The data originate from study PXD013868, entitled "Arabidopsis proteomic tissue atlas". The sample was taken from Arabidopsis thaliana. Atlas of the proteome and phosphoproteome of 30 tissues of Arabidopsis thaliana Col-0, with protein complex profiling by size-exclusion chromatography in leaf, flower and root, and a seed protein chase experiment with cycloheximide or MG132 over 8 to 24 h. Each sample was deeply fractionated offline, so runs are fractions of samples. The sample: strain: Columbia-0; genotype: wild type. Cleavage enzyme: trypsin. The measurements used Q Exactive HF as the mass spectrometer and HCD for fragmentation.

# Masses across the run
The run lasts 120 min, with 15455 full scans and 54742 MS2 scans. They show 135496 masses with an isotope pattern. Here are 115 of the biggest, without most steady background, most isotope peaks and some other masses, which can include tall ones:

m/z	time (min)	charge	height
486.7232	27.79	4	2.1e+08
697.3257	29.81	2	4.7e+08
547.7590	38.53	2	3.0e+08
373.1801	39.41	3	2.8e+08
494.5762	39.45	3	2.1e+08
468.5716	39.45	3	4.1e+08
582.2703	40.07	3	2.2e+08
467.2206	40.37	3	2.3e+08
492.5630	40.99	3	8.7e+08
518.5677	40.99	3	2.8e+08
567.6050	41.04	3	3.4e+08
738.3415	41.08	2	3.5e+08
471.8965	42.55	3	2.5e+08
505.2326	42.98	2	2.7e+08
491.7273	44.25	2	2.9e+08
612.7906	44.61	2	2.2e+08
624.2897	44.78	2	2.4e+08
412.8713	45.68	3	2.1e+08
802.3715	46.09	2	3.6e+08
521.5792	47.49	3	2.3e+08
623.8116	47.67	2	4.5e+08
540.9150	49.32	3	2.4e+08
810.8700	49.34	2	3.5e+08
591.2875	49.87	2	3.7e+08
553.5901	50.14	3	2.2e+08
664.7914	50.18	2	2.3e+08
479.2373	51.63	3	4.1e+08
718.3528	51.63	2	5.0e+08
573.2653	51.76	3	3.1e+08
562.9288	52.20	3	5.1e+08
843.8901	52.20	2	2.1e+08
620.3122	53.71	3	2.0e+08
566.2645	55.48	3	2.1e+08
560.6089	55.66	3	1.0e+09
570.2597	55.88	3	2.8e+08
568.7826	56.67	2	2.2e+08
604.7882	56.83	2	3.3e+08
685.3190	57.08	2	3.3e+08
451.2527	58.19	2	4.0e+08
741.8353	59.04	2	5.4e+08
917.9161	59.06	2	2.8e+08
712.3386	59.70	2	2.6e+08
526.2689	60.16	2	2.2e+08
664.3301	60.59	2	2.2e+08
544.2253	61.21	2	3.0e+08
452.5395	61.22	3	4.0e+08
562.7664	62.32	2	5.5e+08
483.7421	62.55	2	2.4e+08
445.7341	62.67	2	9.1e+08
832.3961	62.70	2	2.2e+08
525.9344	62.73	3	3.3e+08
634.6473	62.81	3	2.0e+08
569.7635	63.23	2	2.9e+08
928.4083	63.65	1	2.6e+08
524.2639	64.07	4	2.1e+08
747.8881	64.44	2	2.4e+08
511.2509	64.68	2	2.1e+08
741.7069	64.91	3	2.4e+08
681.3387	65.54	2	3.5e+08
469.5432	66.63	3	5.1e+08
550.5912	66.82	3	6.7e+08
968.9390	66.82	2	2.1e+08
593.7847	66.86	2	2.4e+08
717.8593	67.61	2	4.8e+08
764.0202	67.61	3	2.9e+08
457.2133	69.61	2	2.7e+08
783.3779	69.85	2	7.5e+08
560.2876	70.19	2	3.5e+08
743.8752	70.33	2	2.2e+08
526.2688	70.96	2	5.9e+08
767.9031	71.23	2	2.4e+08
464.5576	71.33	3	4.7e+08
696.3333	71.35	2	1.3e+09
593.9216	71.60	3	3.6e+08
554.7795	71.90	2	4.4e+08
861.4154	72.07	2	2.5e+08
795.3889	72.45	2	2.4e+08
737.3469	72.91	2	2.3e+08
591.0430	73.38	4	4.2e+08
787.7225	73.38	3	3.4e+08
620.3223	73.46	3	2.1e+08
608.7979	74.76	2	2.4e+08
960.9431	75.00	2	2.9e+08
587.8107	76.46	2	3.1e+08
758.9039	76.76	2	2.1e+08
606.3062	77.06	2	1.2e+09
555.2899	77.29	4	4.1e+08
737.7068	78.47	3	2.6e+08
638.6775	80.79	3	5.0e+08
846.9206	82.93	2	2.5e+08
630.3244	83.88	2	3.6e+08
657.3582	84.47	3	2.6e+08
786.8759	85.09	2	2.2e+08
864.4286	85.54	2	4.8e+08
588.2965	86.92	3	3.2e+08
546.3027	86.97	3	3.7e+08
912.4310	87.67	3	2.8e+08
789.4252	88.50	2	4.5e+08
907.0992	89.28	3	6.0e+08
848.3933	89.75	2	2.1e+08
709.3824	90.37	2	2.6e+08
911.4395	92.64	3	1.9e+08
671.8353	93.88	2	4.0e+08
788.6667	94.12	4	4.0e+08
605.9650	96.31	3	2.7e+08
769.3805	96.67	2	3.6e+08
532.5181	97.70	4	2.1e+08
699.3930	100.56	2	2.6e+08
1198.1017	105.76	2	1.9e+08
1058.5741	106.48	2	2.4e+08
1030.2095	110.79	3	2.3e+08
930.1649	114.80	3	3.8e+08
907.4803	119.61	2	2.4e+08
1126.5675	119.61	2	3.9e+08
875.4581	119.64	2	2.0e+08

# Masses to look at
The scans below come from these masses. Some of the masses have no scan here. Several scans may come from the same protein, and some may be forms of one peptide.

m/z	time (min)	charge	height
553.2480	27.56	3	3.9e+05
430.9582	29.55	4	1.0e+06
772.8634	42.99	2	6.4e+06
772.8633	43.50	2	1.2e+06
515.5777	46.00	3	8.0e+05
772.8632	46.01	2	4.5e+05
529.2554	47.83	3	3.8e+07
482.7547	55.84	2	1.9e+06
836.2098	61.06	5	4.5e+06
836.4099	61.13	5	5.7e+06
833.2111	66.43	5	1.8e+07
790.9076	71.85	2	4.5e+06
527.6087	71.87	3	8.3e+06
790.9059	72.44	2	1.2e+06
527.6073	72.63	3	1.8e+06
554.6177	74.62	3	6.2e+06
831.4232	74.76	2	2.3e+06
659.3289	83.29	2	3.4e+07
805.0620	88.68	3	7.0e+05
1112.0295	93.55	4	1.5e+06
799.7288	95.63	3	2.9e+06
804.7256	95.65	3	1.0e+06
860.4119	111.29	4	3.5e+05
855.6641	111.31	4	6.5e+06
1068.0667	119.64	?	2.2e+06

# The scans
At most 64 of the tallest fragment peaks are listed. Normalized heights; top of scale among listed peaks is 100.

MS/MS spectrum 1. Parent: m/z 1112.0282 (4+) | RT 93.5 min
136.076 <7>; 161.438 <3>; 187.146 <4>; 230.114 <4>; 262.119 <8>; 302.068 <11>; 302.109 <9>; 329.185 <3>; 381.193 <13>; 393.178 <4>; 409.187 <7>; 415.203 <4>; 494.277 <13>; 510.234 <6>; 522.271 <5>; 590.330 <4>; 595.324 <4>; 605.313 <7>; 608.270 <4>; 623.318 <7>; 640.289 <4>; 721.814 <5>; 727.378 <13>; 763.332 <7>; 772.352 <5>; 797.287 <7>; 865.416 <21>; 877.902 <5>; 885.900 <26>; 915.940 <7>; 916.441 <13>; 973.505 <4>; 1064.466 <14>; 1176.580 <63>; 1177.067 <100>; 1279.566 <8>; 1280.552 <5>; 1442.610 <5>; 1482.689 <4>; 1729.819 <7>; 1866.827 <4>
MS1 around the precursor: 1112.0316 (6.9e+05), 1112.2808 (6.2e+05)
Possible peptides: unassigned

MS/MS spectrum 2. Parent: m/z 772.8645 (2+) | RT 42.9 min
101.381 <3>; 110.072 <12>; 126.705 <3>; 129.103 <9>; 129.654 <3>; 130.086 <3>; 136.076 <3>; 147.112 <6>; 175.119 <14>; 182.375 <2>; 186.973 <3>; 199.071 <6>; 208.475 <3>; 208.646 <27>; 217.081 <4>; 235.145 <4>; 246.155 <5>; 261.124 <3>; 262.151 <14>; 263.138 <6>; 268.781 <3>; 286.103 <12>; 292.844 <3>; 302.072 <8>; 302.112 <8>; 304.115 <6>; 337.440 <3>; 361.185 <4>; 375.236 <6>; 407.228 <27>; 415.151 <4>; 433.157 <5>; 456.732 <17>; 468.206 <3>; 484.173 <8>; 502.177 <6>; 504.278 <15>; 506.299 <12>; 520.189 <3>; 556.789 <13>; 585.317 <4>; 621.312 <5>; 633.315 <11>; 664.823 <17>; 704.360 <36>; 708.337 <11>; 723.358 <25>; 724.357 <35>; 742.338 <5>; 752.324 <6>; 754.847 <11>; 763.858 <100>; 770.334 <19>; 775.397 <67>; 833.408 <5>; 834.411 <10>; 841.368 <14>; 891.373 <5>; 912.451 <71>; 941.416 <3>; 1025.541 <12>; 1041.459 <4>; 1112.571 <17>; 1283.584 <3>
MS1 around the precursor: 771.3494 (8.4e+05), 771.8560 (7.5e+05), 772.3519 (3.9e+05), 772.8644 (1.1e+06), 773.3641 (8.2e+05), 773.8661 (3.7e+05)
Possible peptides: {"ESSESLHAAEEISR": "confident, 99%"}
Source protein: Nuclear-pore anchor (NUA, A4GSN8)
Annotation: 175.12 is y1 | 262.15 is y2 | 375.24 is y3 | 504.28 is y4 | 633.32 is y5 | 704.36 is y6 | 775.40 is y7 | 912.45 is y8 | 456.73 is y8^2+ | 1025.54 is y9 | 1112.57 is y10 | 556.79 is y10^2+ | 621.31 is y11^2+ | 664.82 is y12^2+ | 708.34 is y13^2+ | 217.08 is b2 | 304.12 is b3 | 433.16 is b4 | 520.19 is b5 | 770.33 is b7 | 841.37 is b8 | 1041.46 is b10 | 1283.58 is b12 | 199.07 is b2-H2O | 286.10 is b3-H2O | 415.15 is b4-H2O | 502.18 is b5-H2O | 752.32 is b7-H2O | 742.34 is a7 | 763.86 is prec-H2O^2+ | 110.07 is H immonium

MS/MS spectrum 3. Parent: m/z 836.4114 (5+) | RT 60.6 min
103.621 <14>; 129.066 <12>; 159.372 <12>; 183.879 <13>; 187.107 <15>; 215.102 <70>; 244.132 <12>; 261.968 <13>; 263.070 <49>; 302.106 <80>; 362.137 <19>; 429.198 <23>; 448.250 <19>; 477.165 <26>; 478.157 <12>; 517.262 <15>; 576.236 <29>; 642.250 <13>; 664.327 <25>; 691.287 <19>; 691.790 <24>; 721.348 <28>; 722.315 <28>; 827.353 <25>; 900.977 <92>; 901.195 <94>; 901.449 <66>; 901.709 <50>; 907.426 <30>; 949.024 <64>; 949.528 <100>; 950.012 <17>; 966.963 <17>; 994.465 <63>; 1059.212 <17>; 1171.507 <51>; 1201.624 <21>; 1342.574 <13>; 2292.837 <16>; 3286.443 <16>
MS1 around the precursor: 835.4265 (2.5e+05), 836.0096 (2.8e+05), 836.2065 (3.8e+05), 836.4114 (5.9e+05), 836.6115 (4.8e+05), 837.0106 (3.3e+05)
Possible peptides: {"VDVDM(+15.99)PEAEGTGDEGKQPAAHEPESQVTTSVRPVQTLVR picked at isotope +2": "possible, 60%"}
Source protein: Nuclear-pore anchor (NUA, A4GSN8), if the peptide is right
Annotation: 949.02 is y17^2+ | 1201.62 is y22^2+ | 215.10 is b2 | 429.20 is b4 | 576.24 is b5 | 187.11 is a2 | 949.53 is y17^2+ M+1

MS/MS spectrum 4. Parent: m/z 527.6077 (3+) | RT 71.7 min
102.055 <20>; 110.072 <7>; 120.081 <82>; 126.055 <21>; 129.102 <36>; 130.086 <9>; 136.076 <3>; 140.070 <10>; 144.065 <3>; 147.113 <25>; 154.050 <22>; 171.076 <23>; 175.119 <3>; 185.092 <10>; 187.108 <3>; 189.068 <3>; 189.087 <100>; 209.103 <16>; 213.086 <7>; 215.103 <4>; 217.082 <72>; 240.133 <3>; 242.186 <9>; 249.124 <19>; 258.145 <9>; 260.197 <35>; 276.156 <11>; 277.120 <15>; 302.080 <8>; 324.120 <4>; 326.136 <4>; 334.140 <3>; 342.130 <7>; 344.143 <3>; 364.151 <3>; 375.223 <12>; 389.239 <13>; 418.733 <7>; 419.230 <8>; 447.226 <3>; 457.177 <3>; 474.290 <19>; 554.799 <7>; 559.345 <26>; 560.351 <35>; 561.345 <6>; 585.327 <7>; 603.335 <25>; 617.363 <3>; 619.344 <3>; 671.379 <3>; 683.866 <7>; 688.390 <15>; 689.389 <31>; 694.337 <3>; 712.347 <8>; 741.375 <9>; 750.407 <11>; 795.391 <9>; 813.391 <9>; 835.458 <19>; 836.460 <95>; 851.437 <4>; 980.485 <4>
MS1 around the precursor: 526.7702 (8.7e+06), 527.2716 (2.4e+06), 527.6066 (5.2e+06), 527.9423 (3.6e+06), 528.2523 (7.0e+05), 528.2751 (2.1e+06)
Possible peptides: {"ETELKETFEVDLK": "confident, 99%"}
Source protein: Nuclear-pore anchor (NUA, A4GSN8)
Annotation: 147.11 is y1 | 260.20 is y2 | 375.22 is y3 | 474.29 is y4 | 603.34 is y5 | 750.41 is y6 | 851.44 is y7 | 980.49 is y8 | 554.80 is y9^2+ | 129.10 is y1-H2O | 130.09 is y1-NH3 | 242.19 is y2-H2O | 585.33 is y5-H2O | 213.09 is b2-H2O | 342.13 is b3-H2O | 712.35 is b6-H2O | 813.39 is b7-H2O | 102.06 is a1 | 326.14 is internal EVD-H2O | 344.14 is internal EVD | 120.08 is F immonium
Likely co-fragmented peptide: SEFEGLLEK, charge 2, m/z 526.27; its peaks: 217.08 is b2 | 276.16 is y2 | 364.15 is b3 | 389.24 is y3 | 559.35 is y5 | 688.39 is y6 | 835.46 is y7

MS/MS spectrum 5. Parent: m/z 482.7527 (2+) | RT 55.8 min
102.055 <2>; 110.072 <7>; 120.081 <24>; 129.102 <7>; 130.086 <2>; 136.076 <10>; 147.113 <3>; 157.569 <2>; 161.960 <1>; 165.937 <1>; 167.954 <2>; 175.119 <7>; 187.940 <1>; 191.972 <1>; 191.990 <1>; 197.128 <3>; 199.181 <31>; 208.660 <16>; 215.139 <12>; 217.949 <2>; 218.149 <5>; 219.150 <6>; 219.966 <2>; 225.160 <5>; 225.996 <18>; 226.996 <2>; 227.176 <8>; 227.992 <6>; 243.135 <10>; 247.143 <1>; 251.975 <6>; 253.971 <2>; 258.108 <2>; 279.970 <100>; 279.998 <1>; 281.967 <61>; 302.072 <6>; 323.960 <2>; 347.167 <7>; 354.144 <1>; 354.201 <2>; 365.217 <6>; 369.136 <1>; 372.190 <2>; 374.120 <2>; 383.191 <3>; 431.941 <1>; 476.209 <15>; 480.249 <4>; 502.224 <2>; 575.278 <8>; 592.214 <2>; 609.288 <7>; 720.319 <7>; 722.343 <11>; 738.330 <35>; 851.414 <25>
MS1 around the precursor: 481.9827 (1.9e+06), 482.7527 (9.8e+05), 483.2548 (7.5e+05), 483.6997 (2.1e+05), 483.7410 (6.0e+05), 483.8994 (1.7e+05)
Possible peptides: {"ILEEDFAK": "confident, 99%"}
Source protein: Nuclear-pore anchor (NUA, A4GSN8)
Annotation: 147.11 is y1 | 218.15 is y2 | 365.22 is y3 | 480.25 is y4 | 609.29 is y5 | 738.33 is y6 | 851.41 is y7 | 227.18 is b2 | 129.10 is y1-H2O | 130.09 is y1-NH3 | 720.32 is y6-H2O | 199.18 is a2 | 374.12 is internal EED | 102.06 is E immonium | 120.08 is F immonium

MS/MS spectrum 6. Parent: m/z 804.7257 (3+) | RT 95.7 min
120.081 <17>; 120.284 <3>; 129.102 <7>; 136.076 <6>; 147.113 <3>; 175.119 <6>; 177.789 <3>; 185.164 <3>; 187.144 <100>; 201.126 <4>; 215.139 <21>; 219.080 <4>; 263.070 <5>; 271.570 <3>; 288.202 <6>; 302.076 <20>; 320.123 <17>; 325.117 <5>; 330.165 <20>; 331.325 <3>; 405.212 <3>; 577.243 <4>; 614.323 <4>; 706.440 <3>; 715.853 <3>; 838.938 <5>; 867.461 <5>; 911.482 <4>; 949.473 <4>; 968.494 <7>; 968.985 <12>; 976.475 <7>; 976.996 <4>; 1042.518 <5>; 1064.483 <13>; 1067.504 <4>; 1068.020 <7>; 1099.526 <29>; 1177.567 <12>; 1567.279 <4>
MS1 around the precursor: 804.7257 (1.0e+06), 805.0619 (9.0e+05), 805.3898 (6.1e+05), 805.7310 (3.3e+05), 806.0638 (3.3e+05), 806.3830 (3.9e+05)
Possible peptides: {"TLDM(+15.99)DSGGIVSLSDKEMSIELR": "probable, 85%"}
Source protein: Nuclear-pore anchor (NUA, A4GSN8)
Annotation: 175.12 is y1 | 288.20 is y2 | 838.94 is y15^2+ | 867.46 is y16^2+ | 968.49 is y18^2+ | 1099.53 is y20^2+ | 215.14 is b2 | 330.17 is b3 | 187.14 is a2 | 201.13 is internal SL | 219.08 is internal MS | 263.07 is internal DM(+15.99)

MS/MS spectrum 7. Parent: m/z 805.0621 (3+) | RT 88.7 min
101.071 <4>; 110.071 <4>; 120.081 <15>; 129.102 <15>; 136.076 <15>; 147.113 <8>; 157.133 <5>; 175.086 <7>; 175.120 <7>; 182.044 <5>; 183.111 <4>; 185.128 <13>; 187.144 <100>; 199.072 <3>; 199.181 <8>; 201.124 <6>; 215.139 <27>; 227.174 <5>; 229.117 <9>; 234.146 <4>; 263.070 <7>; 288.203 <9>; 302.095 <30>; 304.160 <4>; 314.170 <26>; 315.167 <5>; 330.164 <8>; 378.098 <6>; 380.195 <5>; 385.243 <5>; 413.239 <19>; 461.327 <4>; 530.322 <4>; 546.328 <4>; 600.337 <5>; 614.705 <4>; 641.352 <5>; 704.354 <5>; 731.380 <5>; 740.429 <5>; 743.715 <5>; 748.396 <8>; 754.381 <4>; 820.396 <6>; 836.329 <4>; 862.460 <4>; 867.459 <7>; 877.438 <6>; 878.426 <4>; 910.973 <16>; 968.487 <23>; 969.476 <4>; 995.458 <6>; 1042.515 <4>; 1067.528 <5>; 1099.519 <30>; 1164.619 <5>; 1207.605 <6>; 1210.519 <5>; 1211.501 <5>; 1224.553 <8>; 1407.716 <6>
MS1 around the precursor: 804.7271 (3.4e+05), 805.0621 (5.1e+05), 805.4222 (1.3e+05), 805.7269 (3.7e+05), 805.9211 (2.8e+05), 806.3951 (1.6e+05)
Possible peptides: {"TLDM(+15.99)DSGGIVSLSDKEMSIELR picked at isotope +1": "confident, 99%"}
Source protein: Nuclear-pore anchor (NUA, A4GSN8)
Annotation: 175.12 is y1 | 288.20 is y2 | 530.32 is y4 | 748.40 is y6 | 877.44 is y7 | 1207.61 is y10 | 1407.72 is y12 | 704.35 is y12^2+ | 867.46 is y16^2+ | 910.97 is y17^2+ | 968.49 is y18^2+ | 1099.52 is y20^2+ | 215.14 is b2 | 330.16 is b3 | 600.34 is y5-NH3 | 731.38 is y6-NH3 | 187.14 is a2 | 183.11 is internal SL-H2O | 201.12 is internal SL | 229.12 is internal LD | 263.07 is internal DM(+15.99) | 315.17 is internal SGGI | 378.10 is internal DM(+15.99)D

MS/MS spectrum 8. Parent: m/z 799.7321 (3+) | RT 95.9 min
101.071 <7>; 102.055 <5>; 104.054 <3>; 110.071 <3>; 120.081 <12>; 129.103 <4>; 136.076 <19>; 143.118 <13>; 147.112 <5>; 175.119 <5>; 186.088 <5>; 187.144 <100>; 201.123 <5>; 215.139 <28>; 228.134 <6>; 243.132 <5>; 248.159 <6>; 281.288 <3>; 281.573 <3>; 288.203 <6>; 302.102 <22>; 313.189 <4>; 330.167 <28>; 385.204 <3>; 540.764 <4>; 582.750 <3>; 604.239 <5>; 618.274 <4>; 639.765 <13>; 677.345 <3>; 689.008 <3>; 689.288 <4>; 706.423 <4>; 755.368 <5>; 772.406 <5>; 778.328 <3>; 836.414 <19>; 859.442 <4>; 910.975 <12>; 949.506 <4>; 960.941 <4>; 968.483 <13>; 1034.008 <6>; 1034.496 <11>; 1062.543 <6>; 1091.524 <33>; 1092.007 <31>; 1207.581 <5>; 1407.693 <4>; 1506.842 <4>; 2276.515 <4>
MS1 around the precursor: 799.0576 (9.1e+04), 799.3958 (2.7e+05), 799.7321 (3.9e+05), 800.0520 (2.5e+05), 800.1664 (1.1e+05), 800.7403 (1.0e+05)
Possible peptides: {"TLDMDSGGIVSLSDKEMSIELR picked at isotope +1": "probable, 90%"}
Source protein: Nuclear-pore anchor (NUA, A4GSN8)
Annotation: 175.12 is y1 | 288.20 is y2 | 910.98 is y17^2+ | 968.48 is y18^2+ | 1034.01 is y19^2+ | 1091.52 is y20^2+ | 215.14 is b2 | 330.17 is b3 | 859.44 is y7-H2O | 187.14 is a2 | 201.12 is internal SL | 228.13 is internal GGI | 243.13 is internal IE | 102.06 is E immonium | 104.05 is M immonium

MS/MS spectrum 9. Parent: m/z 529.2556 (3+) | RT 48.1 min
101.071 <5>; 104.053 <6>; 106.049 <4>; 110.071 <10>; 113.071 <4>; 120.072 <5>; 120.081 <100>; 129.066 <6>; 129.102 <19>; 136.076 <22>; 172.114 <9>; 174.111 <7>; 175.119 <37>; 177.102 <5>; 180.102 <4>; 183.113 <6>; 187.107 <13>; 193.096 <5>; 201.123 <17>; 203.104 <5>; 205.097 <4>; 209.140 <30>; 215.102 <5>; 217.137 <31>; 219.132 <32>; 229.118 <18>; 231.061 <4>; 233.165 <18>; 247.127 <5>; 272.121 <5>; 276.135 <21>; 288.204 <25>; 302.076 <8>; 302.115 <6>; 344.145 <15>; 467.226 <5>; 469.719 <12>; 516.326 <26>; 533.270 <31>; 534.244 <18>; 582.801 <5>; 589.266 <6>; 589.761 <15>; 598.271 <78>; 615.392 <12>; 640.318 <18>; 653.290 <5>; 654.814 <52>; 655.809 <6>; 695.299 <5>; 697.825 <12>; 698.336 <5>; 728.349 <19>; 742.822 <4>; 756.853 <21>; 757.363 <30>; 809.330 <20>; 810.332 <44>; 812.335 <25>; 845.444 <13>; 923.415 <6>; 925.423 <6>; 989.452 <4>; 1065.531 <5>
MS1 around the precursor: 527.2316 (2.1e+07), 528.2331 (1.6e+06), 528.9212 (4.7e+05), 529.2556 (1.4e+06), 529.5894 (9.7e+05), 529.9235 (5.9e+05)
Possible peptides: {"AGFIQEERGEYER picked at isotope +2": "confident, 99%"}
Source protein: Nuclear-pore anchor (NUA, A4GSN8)
Annotation: 175.12 is y1 | 467.23 is y3 | 653.29 is y5 | 469.72 is y7^2+ | 534.24 is y8^2+ | 598.27 is y9^2+ | 654.81 is y10^2+ | 728.35 is y11^2+ | 756.85 is y12^2+ | 129.07 is b2 | 276.14 is b3 | 589.27 is y9-H2O^2+ | 589.76 is y9-NH3^2+ | 101.07 is a2 | 177.10 is internal GF-CO | 205.10 is internal GF | 120.08 is F immonium | 136.08 is Y immonium

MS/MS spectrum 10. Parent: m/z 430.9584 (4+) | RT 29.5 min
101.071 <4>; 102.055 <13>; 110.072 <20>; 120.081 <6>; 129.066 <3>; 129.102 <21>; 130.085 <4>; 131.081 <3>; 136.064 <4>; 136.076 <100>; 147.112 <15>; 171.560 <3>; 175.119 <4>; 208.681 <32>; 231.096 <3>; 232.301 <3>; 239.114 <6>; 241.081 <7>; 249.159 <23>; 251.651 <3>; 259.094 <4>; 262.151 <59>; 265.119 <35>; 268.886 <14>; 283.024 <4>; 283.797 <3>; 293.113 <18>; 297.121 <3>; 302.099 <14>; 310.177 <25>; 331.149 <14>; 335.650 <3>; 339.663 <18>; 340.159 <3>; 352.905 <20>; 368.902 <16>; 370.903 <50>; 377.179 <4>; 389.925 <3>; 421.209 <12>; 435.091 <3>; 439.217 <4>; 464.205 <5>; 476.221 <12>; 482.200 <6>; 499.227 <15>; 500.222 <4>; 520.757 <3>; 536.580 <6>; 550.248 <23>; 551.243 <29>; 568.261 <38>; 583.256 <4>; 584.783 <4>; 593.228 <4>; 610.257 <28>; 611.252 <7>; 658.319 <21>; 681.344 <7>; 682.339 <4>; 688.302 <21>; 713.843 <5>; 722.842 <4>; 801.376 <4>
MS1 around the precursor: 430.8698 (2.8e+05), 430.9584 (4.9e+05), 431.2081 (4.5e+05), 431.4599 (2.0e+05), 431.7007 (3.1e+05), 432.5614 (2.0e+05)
Possible peptides: {"LYEEEQKLHSSDSR": "confident, 99%"}
Source protein: Nuclear-pore anchor (NUA, A4GSN8)
Annotation: 175.12 is y1 | 262.15 is y2 | 377.18 is y3 | 464.21 is y4 | 551.24 is y5 | 688.30 is y6 | 801.38 is y7 | 658.32 is y11^2+ | 439.22 is y11^3+ | 722.84 is y12^2+ | 536.58 is y13^3+ | 335.65 is y6-H2O^2+ | 520.76 is y9-NH3^2+ | 584.78 is y10-H2O^2+ | 713.84 is y12-H2O^2+ | 249.16 is a2 | 101.07 is Q immonium | 102.06 is E immonium | 110.07 is H immonium | 136.08 is Y immonium

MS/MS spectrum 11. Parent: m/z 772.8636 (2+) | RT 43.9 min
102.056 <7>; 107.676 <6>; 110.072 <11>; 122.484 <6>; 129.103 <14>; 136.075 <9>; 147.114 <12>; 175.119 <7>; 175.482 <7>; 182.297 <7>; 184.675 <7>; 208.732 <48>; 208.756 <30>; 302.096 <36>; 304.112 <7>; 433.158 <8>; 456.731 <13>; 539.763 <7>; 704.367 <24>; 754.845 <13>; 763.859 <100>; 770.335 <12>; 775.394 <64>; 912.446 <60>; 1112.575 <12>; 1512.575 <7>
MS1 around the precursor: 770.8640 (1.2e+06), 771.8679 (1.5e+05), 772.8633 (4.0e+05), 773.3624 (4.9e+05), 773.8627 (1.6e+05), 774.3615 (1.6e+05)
The same precursor as scan 2. Recurring here: that scan's b4, b7, y1, y6, y7, y8, y8^2+ and y10.
Possible peptides: {"ESSESLHAAEEISR": "probable, 90%"}
Source protein: Nuclear-pore anchor (NUA, A4GSN8)
Annotation: 175.12 is y1 | 704.37 is y6 | 775.39 is y7 | 912.45 is y8 | 456.73 is y8^2+ | 1112.58 is y10 | 304.11 is b3 | 433.16 is b4 | 770.34 is b7 | 102.06 is a1 | 763.86 is prec-H2O^2+ | 110.07 is H immonium

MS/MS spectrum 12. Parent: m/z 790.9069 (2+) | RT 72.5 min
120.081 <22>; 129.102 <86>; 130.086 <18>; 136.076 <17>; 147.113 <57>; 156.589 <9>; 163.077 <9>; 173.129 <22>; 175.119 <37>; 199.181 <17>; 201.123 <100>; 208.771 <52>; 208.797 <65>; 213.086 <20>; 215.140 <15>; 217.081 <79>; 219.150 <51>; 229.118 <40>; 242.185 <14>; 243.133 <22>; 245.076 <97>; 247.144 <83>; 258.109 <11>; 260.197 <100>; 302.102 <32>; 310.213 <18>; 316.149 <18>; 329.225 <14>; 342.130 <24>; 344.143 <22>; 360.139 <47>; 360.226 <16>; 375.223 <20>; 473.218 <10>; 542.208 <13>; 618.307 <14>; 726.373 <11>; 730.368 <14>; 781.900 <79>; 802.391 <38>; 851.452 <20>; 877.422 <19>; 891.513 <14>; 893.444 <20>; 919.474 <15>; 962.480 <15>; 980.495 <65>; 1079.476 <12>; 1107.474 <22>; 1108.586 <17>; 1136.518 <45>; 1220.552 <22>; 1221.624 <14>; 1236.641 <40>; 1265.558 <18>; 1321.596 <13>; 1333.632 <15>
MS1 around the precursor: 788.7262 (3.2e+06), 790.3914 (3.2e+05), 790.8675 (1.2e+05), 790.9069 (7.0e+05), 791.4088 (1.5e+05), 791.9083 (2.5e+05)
Same neutral mass as scan 4, at another charge. Recurring here: that scan's y1, y2, y3, y7 and y8.
Possible peptides: {"ETELKETFEVDLK": "confident, 99%"}
Source protein: Nuclear-pore anchor (NUA, A4GSN8)
Annotation: 147.11 is y1 | 260.20 is y2 | 375.22 is y3 | 851.45 is y7 | 980.50 is y8 | 1108.59 is y9 | 726.37 is y12^2+ | 360.14 is b3 | 473.22 is b4 | 730.37 is b6 | 1321.60 is b11 | 129.10 is y1-H2O | 130.09 is y1-NH3 | 242.19 is y2-H2O | 962.48 is y8-H2O | 213.09 is b2-H2O | 342.13 is b3-H2O | 781.90 is prec-H2O^2+ | 344.14 is internal EVD | 120.08 is F immonium

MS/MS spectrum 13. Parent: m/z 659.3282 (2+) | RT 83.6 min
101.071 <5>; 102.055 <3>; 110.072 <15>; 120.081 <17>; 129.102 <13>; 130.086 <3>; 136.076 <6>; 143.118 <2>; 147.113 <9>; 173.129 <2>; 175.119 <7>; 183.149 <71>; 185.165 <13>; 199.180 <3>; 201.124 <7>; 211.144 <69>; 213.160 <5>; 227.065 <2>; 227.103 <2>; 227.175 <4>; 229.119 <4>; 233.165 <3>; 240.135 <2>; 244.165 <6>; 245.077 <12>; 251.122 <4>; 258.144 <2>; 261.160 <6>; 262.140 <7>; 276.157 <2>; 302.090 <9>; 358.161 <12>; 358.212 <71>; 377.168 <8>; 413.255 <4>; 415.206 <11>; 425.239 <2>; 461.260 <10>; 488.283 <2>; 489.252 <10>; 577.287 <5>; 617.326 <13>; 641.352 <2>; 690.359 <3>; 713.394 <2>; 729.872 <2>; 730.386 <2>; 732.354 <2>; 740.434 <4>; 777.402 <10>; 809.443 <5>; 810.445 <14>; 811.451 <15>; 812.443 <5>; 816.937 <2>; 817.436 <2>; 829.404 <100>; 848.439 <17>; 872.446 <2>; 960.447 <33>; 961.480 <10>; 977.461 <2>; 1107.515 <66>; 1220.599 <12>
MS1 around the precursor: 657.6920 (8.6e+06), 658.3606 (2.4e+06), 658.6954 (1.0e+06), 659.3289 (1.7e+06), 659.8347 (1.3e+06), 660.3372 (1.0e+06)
Possible peptides: {"PLFMPDEELAR": "confident, 99%"}
Source protein: Nuclear-pore anchor (NUA, A4GSN8)
Annotation: 175.12 is y1 | 488.28 is y4 | 617.33 is y5 | 732.35 is y6 | 829.40 is y7 | 415.21 is y7^2+ | 960.45 is y8 | 1107.52 is y9 | 1220.60 is y10 | 211.14 is b2 | 358.21 is b3 | 489.25 is b4 | 183.15 is a2 | 461.26 is a4 | 227.07 is internal DE-H2O | 233.17 is internal LF-CO | 245.08 is internal DE | 261.16 is internal LF | 102.06 is E immonium | 120.08 is F immonium

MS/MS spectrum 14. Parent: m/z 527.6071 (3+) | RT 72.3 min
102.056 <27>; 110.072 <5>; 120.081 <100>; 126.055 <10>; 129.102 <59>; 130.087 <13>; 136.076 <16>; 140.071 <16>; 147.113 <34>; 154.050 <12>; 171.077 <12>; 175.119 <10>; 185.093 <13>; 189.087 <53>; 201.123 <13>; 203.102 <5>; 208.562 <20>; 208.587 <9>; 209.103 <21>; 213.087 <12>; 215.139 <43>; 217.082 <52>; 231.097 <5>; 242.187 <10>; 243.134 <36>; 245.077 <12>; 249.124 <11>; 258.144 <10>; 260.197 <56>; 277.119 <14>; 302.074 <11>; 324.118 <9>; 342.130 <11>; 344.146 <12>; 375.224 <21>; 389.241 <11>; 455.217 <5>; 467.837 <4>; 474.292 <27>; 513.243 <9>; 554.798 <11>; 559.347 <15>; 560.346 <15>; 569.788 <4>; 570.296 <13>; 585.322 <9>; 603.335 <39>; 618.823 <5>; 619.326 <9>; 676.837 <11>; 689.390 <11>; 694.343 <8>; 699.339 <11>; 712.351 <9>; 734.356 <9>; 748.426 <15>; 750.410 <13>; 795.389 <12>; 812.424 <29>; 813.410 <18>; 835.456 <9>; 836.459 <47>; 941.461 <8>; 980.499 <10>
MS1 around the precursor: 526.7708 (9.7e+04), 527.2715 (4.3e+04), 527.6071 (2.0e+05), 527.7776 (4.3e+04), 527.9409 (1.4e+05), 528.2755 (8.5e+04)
Same neutral mass as scan 12, at another charge and at about the same time. The peaks in common include scan 12's y1, y2, y3 and y8.
Possible peptides: {"ETELKETFEVDLK": "confident, 99%"}
Source protein: Nuclear-pore anchor (NUA, A4GSN8)
Annotation: 147.11 is y1 | 260.20 is y2 | 375.22 is y3 | 474.29 is y4 | 603.34 is y5 | 750.41 is y6 | 980.50 is y8 | 554.80 is y9^2+ | 231.10 is b2 | 129.10 is y1-H2O | 130.09 is y1-NH3 | 242.19 is y2-H2O | 585.32 is y5-H2O | 213.09 is b2-H2O | 342.13 is b3-H2O | 455.22 is b4-H2O | 712.35 is b6-H2O | 102.06 is a1 | 203.10 is a2 | 344.15 is internal EVD | 120.08 is F immonium
Likely co-fragmented peptide: LELELM(+15.99)YK, charge 2, m/z 527.78; its peaks: 243.13 is b2 | 570.30 is y4 | 699.34 is y5 | 812.42 is y6 | 941.46 is y7

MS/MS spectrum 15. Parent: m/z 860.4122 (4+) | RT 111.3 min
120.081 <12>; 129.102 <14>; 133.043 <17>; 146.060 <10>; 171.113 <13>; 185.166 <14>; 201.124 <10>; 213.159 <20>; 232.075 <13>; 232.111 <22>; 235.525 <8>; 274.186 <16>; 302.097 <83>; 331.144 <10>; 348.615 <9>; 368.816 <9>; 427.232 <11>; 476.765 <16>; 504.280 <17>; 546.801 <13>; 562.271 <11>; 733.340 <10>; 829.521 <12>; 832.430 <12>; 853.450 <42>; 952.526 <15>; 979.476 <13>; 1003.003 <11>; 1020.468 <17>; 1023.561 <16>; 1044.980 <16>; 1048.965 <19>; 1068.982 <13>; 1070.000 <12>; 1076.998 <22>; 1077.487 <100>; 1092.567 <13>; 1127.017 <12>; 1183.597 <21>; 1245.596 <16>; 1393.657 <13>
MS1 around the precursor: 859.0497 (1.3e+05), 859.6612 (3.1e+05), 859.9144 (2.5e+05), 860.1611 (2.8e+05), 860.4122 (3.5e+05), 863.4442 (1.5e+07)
Possible peptides: {"WGGKPDVLVAC(+57.02)VGGGSNAM(+15.99)GLFHEFVDDTEVR picked at isotope +3": "probable, 90%"}
Source protein: Tryptophan synthase beta chain 2, chloroplastic (TSB2, P25269)
Annotation: 274.19 is y2 | 504.28 is y4 | 1393.66 is y11 | 1020.47 is y18^2+ | 1048.97 is y19^2+ | 1077.49 is y20^2+ | 1127.02 is y21^2+ | 853.45 is b8 | 427.23 is b8^2+ | 952.53 is b9 | 476.77 is b9^2+ | 1023.56 is b10 | 1183.60 is b11 | 1068.98 is y20-NH3^2+ | 171.11 is internal VA | 185.17 is internal VL-CO | 213.16 is internal VL | 232.08 is internal AC(+57.02) | 331.14 is internal VAC(+57.02) | 120.08 is F immonium | 133.04 is C(cam) immonium

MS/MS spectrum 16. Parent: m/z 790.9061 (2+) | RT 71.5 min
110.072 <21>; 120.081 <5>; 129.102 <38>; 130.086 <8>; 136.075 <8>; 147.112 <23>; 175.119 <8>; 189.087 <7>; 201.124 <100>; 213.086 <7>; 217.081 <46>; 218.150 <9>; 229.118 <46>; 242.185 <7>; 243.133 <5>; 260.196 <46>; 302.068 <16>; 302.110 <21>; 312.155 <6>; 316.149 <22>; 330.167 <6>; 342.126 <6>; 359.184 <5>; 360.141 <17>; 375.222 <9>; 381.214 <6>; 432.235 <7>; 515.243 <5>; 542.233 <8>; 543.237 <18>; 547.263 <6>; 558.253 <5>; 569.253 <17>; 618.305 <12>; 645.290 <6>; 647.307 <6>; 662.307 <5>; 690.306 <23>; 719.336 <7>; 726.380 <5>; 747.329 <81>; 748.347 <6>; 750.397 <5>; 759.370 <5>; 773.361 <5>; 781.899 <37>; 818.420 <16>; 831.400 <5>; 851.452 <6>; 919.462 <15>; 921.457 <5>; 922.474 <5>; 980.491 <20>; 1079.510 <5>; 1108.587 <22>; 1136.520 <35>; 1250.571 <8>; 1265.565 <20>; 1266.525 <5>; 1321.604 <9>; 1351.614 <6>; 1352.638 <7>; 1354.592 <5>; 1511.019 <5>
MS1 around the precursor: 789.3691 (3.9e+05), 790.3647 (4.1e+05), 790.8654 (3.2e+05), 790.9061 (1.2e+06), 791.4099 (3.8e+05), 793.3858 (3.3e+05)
The same precursor as scan 12. Shared peaks include that scan's b11, y1, y2, y3, y7, y8, y9 and y12^2+.
Possible peptides: {"ETELKETFEVDLK": "confident, 99%"}
Source protein: Nuclear-pore anchor (NUA, A4GSN8)
Annotation: 147.11 is y1 | 260.20 is y2 | 375.22 is y3 | 750.40 is y6 | 851.45 is y7 | 980.49 is y8 | 1108.59 is y9 | 726.38 is y12^2+ | 360.14 is b3 | 831.40 is b7 | 1321.60 is b11 | 129.10 is y1-H2O | 130.09 is y1-NH3 | 242.19 is y2-H2O | 213.09 is b2-H2O | 342.13 is b3-H2O | 781.90 is prec-H2O^2+ | 120.08 is F immonium

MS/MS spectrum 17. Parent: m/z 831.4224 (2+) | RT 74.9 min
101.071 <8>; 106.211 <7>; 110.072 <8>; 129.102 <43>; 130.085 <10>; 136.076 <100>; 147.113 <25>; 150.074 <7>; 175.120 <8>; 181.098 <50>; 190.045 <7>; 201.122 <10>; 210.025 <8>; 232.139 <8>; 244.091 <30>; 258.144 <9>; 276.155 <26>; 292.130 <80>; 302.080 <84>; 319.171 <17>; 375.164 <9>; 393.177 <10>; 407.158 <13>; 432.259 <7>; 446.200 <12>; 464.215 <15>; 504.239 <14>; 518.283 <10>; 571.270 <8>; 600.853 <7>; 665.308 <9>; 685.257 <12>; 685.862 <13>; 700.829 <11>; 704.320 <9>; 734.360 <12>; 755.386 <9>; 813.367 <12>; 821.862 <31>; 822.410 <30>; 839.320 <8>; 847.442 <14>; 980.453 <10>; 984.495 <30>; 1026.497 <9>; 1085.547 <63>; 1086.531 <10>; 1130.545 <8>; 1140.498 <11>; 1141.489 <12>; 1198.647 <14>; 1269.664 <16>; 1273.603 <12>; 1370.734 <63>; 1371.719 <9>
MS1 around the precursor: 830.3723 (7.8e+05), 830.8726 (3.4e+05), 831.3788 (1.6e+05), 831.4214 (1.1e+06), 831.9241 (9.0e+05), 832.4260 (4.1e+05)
Possible peptides: {"YQTALTHLSEELEK": "confident, 99%"}
Source protein: Nuclear-pore anchor (NUA, A4GSN8)
Annotation: 147.11 is y1 | 276.16 is y2 | 518.28 is y4 | 734.36 is y6 | 847.44 is y7 | 984.50 is y8 | 1085.55 is y9 | 1198.65 is y10 | 1269.66 is y11 | 1370.73 is y12 | 685.86 is y12^2+ | 292.13 is b2 | 393.18 is b3 | 464.22 is b4 | 1273.60 is b11 | 129.10 is y1-H2O | 130.09 is y1-NH3 | 258.14 is y2-H2O | 375.16 is b3-H2O | 446.20 is b4-H2O | 822.41 is prec-H2O^2+ | 201.12 is internal LS | 101.07 is Q immonium | 110.07 is H immonium | 136.08 is Y immonium

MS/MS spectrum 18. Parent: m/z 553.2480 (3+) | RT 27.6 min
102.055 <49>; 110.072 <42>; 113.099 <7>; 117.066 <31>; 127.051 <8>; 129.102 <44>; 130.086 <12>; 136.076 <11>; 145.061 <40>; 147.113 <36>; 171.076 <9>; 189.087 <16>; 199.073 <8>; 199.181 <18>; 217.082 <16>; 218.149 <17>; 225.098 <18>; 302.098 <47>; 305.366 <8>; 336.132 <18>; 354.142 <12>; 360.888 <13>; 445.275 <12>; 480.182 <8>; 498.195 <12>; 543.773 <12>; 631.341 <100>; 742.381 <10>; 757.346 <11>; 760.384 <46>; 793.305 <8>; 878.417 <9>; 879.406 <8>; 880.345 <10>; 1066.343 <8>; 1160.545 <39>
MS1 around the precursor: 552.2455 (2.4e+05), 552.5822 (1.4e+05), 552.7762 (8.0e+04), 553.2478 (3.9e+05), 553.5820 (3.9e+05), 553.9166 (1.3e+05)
Possible peptides: {"GSESHPDTSEGENLAK": "probable, 90%"}
Source protein: Nuclear-pore anchor (NUA, A4GSN8)
Annotation: 147.11 is y1 | 218.15 is y2 | 445.28 is y4 | 631.34 is y6 | 760.38 is y7 | 1160.55 is y11 | 757.35 is y14^2+ | 145.06 is b2 | 498.20 is b5 | 129.10 is y1-H2O | 130.09 is y1-NH3 | 742.38 is y7-H2O | 127.05 is b2-H2O | 480.18 is b5-H2O | 793.31 is b8-H2O | 880.35 is b9-H2O | 117.07 is a2 | 171.08 is internal TS-H2O | 189.09 is internal TS | 199.07 is internal SE-H2O | 217.08 is internal SE | 225.10 is internal SH | 336.13 is internal ESH-H2O | 354.14 is internal ESH | 102.06 is E immonium | 110.07 is H immonium

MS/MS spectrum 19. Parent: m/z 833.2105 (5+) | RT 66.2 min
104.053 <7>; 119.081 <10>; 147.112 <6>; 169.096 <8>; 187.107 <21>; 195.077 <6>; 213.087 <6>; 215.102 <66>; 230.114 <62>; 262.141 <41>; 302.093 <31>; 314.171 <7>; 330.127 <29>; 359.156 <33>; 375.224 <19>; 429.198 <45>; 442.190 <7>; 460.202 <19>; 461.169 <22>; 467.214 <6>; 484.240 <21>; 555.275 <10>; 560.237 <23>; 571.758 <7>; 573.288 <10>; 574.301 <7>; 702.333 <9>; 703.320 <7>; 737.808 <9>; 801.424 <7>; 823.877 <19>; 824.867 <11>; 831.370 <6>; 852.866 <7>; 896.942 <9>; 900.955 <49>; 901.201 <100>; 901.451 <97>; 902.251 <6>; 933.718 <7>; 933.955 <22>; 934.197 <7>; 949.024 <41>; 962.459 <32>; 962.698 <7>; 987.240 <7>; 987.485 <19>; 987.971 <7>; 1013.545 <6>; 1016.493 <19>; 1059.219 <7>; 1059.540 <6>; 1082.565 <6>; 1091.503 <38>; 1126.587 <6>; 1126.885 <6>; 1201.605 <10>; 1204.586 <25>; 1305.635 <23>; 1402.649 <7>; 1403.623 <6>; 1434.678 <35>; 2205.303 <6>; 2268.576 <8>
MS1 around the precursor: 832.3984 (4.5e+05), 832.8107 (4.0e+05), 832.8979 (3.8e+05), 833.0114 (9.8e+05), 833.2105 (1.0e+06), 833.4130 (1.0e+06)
Possible peptides: {"VDVDMPEAEGTGDEGKQPAAHEPESQVTTSVRPVQTLVR picked at isotope +2": "possible, 60%"}
Source protein: Nuclear-pore anchor (NUA, A4GSN8), if the peptide is right
Annotation: 949.02 is y17^2+ | 1013.55 is y18^2+ | 801.42 is y22^3+ | 215.10 is b2 | 314.17 is b3 | 429.20 is b4 | 560.24 is b5 | 187.11 is a2 | 104.05 is M immonium

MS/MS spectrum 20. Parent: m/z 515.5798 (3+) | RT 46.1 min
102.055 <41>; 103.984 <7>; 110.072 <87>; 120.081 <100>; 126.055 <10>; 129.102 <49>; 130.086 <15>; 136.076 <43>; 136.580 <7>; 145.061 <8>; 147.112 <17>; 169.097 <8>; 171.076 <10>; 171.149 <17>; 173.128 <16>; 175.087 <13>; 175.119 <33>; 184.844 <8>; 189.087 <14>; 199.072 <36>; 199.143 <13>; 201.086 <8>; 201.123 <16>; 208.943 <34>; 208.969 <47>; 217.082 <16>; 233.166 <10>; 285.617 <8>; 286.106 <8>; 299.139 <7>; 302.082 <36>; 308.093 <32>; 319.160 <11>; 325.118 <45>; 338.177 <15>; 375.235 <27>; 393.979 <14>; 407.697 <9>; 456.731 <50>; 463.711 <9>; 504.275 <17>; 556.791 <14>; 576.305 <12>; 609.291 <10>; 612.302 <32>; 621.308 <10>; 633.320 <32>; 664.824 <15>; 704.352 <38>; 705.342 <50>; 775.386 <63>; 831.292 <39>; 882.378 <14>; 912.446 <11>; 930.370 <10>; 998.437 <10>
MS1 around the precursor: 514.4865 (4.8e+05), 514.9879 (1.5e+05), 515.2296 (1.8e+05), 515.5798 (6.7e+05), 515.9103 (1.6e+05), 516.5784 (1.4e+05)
Same neutral mass as scan 2, in a different charge state, but 3 min later. Shared peaks include that scan's y5, y6, y7, y8, y8^2+, y10^2+, y11^2+ and y12^2+.
Possible peptides: {"ESSESLHAAEEISR": "confident, 99%"}
Source protein: Nuclear-pore anchor (NUA, A4GSN8)
Annotation: 175.12 is y1 | 375.24 is y3 | 504.28 is y4 | 633.32 is y5 | 704.35 is y6 | 775.39 is y7 | 912.45 is y8 | 456.73 is y8^2+ | 556.79 is y10^2+ | 621.31 is y11^2+ | 664.82 is y12^2+ | 217.08 is b2 | 612.30 is y11-H2O^2+ | 199.07 is b2-H2O | 286.11 is b3-H2O | 102.06 is a1 | 189.09 is a2 | 173.13 is internal SL-CO | 201.09 is internal AE | 201.12 is internal SL | 110.07 is H immonium

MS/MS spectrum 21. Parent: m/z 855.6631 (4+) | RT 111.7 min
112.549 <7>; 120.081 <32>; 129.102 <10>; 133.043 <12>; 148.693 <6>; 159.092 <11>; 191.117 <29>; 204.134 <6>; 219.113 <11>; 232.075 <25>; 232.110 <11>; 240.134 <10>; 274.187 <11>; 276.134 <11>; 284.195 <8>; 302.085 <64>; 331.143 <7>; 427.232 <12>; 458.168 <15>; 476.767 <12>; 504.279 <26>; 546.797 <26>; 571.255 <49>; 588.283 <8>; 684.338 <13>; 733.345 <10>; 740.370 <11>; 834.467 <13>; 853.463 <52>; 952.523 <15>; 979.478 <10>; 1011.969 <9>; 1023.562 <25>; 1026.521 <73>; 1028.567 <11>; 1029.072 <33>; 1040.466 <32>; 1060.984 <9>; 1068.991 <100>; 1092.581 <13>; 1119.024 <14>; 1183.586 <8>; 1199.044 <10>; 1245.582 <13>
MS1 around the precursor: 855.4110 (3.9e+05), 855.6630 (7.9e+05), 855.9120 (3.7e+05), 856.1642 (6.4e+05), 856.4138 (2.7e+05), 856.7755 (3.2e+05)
Possible peptides: {"WGGKPDVLVAC(+57.02)VGGGSNAMGLFHEFVNDTEVR picked at isotope +1": "probable, 90%"}
Source protein: Tryptophan synthase beta chain 1, chloroplastic (TSB1, P14671)
Annotation: 274.19 is y2 | 504.28 is y4 | 733.35 is y6 | 979.48 is y8 | 1245.58 is y10 | 1011.97 is y18^2+ | 1068.99 is y20^2+ | 740.37 is b7 | 853.46 is b8 | 427.23 is b8^2+ | 952.52 is b9 | 476.77 is b9^2+ | 1023.56 is b10 | 1183.59 is b11 | 232.08 is internal AC(+57.02) | 284.20 is internal LVA | 331.14 is internal VAC(+57.02) | 120.08 is F immonium | 133.04 is C(cam) immonium | 159.09 is W immonium

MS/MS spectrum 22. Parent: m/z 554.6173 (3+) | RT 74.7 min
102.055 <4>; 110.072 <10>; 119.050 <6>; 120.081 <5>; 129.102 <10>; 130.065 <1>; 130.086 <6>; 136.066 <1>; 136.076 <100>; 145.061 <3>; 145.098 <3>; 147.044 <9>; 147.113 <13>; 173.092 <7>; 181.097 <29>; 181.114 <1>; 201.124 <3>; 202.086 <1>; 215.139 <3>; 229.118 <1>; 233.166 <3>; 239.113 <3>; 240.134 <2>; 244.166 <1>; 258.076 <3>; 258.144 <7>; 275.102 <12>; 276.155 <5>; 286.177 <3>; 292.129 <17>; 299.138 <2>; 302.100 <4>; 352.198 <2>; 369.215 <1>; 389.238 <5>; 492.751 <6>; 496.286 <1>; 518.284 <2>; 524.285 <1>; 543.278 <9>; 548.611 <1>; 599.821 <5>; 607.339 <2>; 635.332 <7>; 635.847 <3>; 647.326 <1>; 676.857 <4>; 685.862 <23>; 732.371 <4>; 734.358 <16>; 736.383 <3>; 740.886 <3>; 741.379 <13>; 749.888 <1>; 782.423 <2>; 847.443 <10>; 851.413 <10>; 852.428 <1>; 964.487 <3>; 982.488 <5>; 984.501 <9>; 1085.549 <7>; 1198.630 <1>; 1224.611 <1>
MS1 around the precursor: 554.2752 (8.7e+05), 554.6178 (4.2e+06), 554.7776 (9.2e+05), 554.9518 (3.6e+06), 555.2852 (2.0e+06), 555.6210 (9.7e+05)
Same neutral mass as scan 17, at another charge and at about the same time. The peaks in common include that scan's y2, y4, y6, y7, y8, y9, y10 and y12^2+.
Possible peptides: {"YQTALTHLSEELEK": "confident, 99%"}
Source protein: Nuclear-pore anchor (NUA, A4GSN8)
Annotation: 147.11 is y1 | 276.16 is y2 | 389.24 is y3 | 518.28 is y4 | 647.33 is y5 | 734.36 is y6 | 847.44 is y7 | 984.50 is y8 | 492.75 is y8^2+ | 1085.55 is y9 | 543.28 is y9^2+ | 1198.63 is y10 | 599.82 is y10^2+ | 635.33 is y11^2+ | 685.86 is y12^2+ | 749.89 is y13^2+ | 292.13 is b2 | 129.10 is y1-H2O | 130.09 is y1-NH3 | 258.14 is y2-H2O | 676.86 is y12-H2O^2+ | 740.89 is y13-H2O^2+ | 741.38 is y13-NH3^2+ | 275.10 is b2-NH3 | 548.61 is prec-H2O^3+ | 145.10 is internal TA-CO | 173.09 is internal TA | 201.12 is internal LS | 215.14 is internal LT | 239.11 is internal TH | 286.18 is internal TAL | 352.20 is internal LTH | 102.06 is E immonium | 110.07 is H immonium | 136.08 is Y immonium

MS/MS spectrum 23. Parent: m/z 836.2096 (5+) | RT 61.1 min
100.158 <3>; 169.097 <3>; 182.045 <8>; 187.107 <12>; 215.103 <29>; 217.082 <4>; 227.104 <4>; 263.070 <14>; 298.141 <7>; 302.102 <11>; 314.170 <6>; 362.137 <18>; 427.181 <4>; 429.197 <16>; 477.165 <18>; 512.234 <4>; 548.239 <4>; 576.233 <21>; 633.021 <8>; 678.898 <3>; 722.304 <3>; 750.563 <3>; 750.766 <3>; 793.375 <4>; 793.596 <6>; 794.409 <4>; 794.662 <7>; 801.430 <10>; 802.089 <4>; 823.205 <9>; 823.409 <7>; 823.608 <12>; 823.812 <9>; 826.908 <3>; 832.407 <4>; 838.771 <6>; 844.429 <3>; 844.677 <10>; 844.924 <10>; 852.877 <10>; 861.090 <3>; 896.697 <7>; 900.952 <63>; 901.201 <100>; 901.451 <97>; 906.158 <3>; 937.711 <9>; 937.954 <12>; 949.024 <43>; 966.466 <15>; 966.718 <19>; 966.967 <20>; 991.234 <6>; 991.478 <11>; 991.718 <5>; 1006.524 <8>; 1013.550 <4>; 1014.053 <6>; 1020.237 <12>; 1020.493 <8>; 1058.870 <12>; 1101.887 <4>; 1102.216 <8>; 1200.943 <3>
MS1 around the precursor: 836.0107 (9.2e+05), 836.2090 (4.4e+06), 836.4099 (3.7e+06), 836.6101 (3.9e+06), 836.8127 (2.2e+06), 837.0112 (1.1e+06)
Possible peptides: {"VDVDM(+15.99)PEAEGTGDEGKQPAAHEPESQVTTSVRPVQTLVR picked at isotope +1": "probable, 90%"}
Source protein: Nuclear-pore anchor (NUA, A4GSN8)
Annotation: 678.90 is y12^2+ | 949.02 is y17^2+ | 633.02 is y17^3+ | 1013.55 is y18^2+ | 801.43 is y22^3+ | 1058.87 is y30^3+ | 1101.89 is y31^3+ | 1200.94 is y34^3+ | 215.10 is b2 | 314.17 is b3 | 429.20 is b4 | 576.23 is b5 | 512.23 is b5-CH4SO | 187.11 is a2 | 548.24 is a5 | 823.21 is prec-CH4SO^5+ | 832.41 is prec-H2O^5+ | 298.14 is internal PEA | 362.14 is internal VDM(+15.99) | 427.18 is internal PEAE | 477.17 is internal DVDM(+15.99) | 823.41 is prec-CH4SO^5+ M+1 | 823.61 is prec-CH4SO^5+ M+2 | 823.81 is prec-CH4SO^5+ M+3 | 1014.05 is y18^2+ M+1 | 1102.22 is y31^3+ M+1

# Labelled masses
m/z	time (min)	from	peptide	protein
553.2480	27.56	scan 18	GSESHPDTSEGENLAK	NUA
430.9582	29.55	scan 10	LYEEEQKLHSSDSR	NUA
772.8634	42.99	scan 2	ESSESLHAAEEISR	NUA
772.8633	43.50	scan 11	ESSESLHAAEEISR	NUA
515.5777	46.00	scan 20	ESSESLHAAEEISR	NUA
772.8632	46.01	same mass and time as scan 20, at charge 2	ESSESLHAAEEISR	NUA
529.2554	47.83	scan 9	AGFIQEERGEYER picked at isotope +2	NUA
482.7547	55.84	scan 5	ILEEDFAK	NUA
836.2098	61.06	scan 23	VDVDM(+15.99)PEAEGTGDEGKQPAAHEPESQVTTSVRPVQTLVR picked at isotope +1	NUA
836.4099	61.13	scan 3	VDVDM(+15.99)PEAEGTGDEGKQPAAHEPESQVTTSVRPVQTLVR picked at isotope +2 (uncertain)	NUA, if the peptide is right
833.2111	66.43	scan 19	VDVDMPEAEGTGDEGKQPAAHEPESQVTTSVRPVQTLVR picked at isotope +2 (uncertain)	NUA, if the peptide is right
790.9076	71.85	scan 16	ETELKETFEVDLK	NUA
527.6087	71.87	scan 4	ETELKETFEVDLK	NUA
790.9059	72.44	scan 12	ETELKETFEVDLK	NUA
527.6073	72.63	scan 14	ETELKETFEVDLK	NUA
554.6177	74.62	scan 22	YQTALTHLSEELEK	NUA
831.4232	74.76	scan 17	YQTALTHLSEELEK	NUA
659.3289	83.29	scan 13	PLFMPDEELAR	NUA
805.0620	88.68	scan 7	TLDM(+15.99)DSGGIVSLSDKEMSIELR picked at isotope +1	NUA
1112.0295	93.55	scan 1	unassigned	-
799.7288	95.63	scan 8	TLDMDSGGIVSLSDKEMSIELR picked at isotope +1	NUA
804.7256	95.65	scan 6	TLDM(+15.99)DSGGIVSLSDKEMSIELR	NUA
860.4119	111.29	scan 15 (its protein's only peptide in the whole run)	WGGKPDVLVAC(+57.02)VGGGSNAM(+15.99)GLFHEFVDDTEVR picked at isotope +3	TSB2 (rests on one peptide)
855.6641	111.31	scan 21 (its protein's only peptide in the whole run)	WGGKPDVLVAC(+57.02)VGGGSNAMGLFHEFVNDTEVR picked at isotope +1	TSB1 (rests on one peptide)
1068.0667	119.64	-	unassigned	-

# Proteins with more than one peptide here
- Scans 2, 4, 5, 6, 7, 8, 9, 10, 11, 12, 13, 14, 16, 17, 18, 20, 22 and 23: 10 peptides of Nuclear-pore anchor (NUA, A4GSN8). These scans cover residues 2-12, 452-464, 596-608, 645-658, 697-704, 767-780, 927-948, 1568-1581, 1717-1755 and 1790-1805 of its 2093 residues. Scans 3 and 19 may belong here too.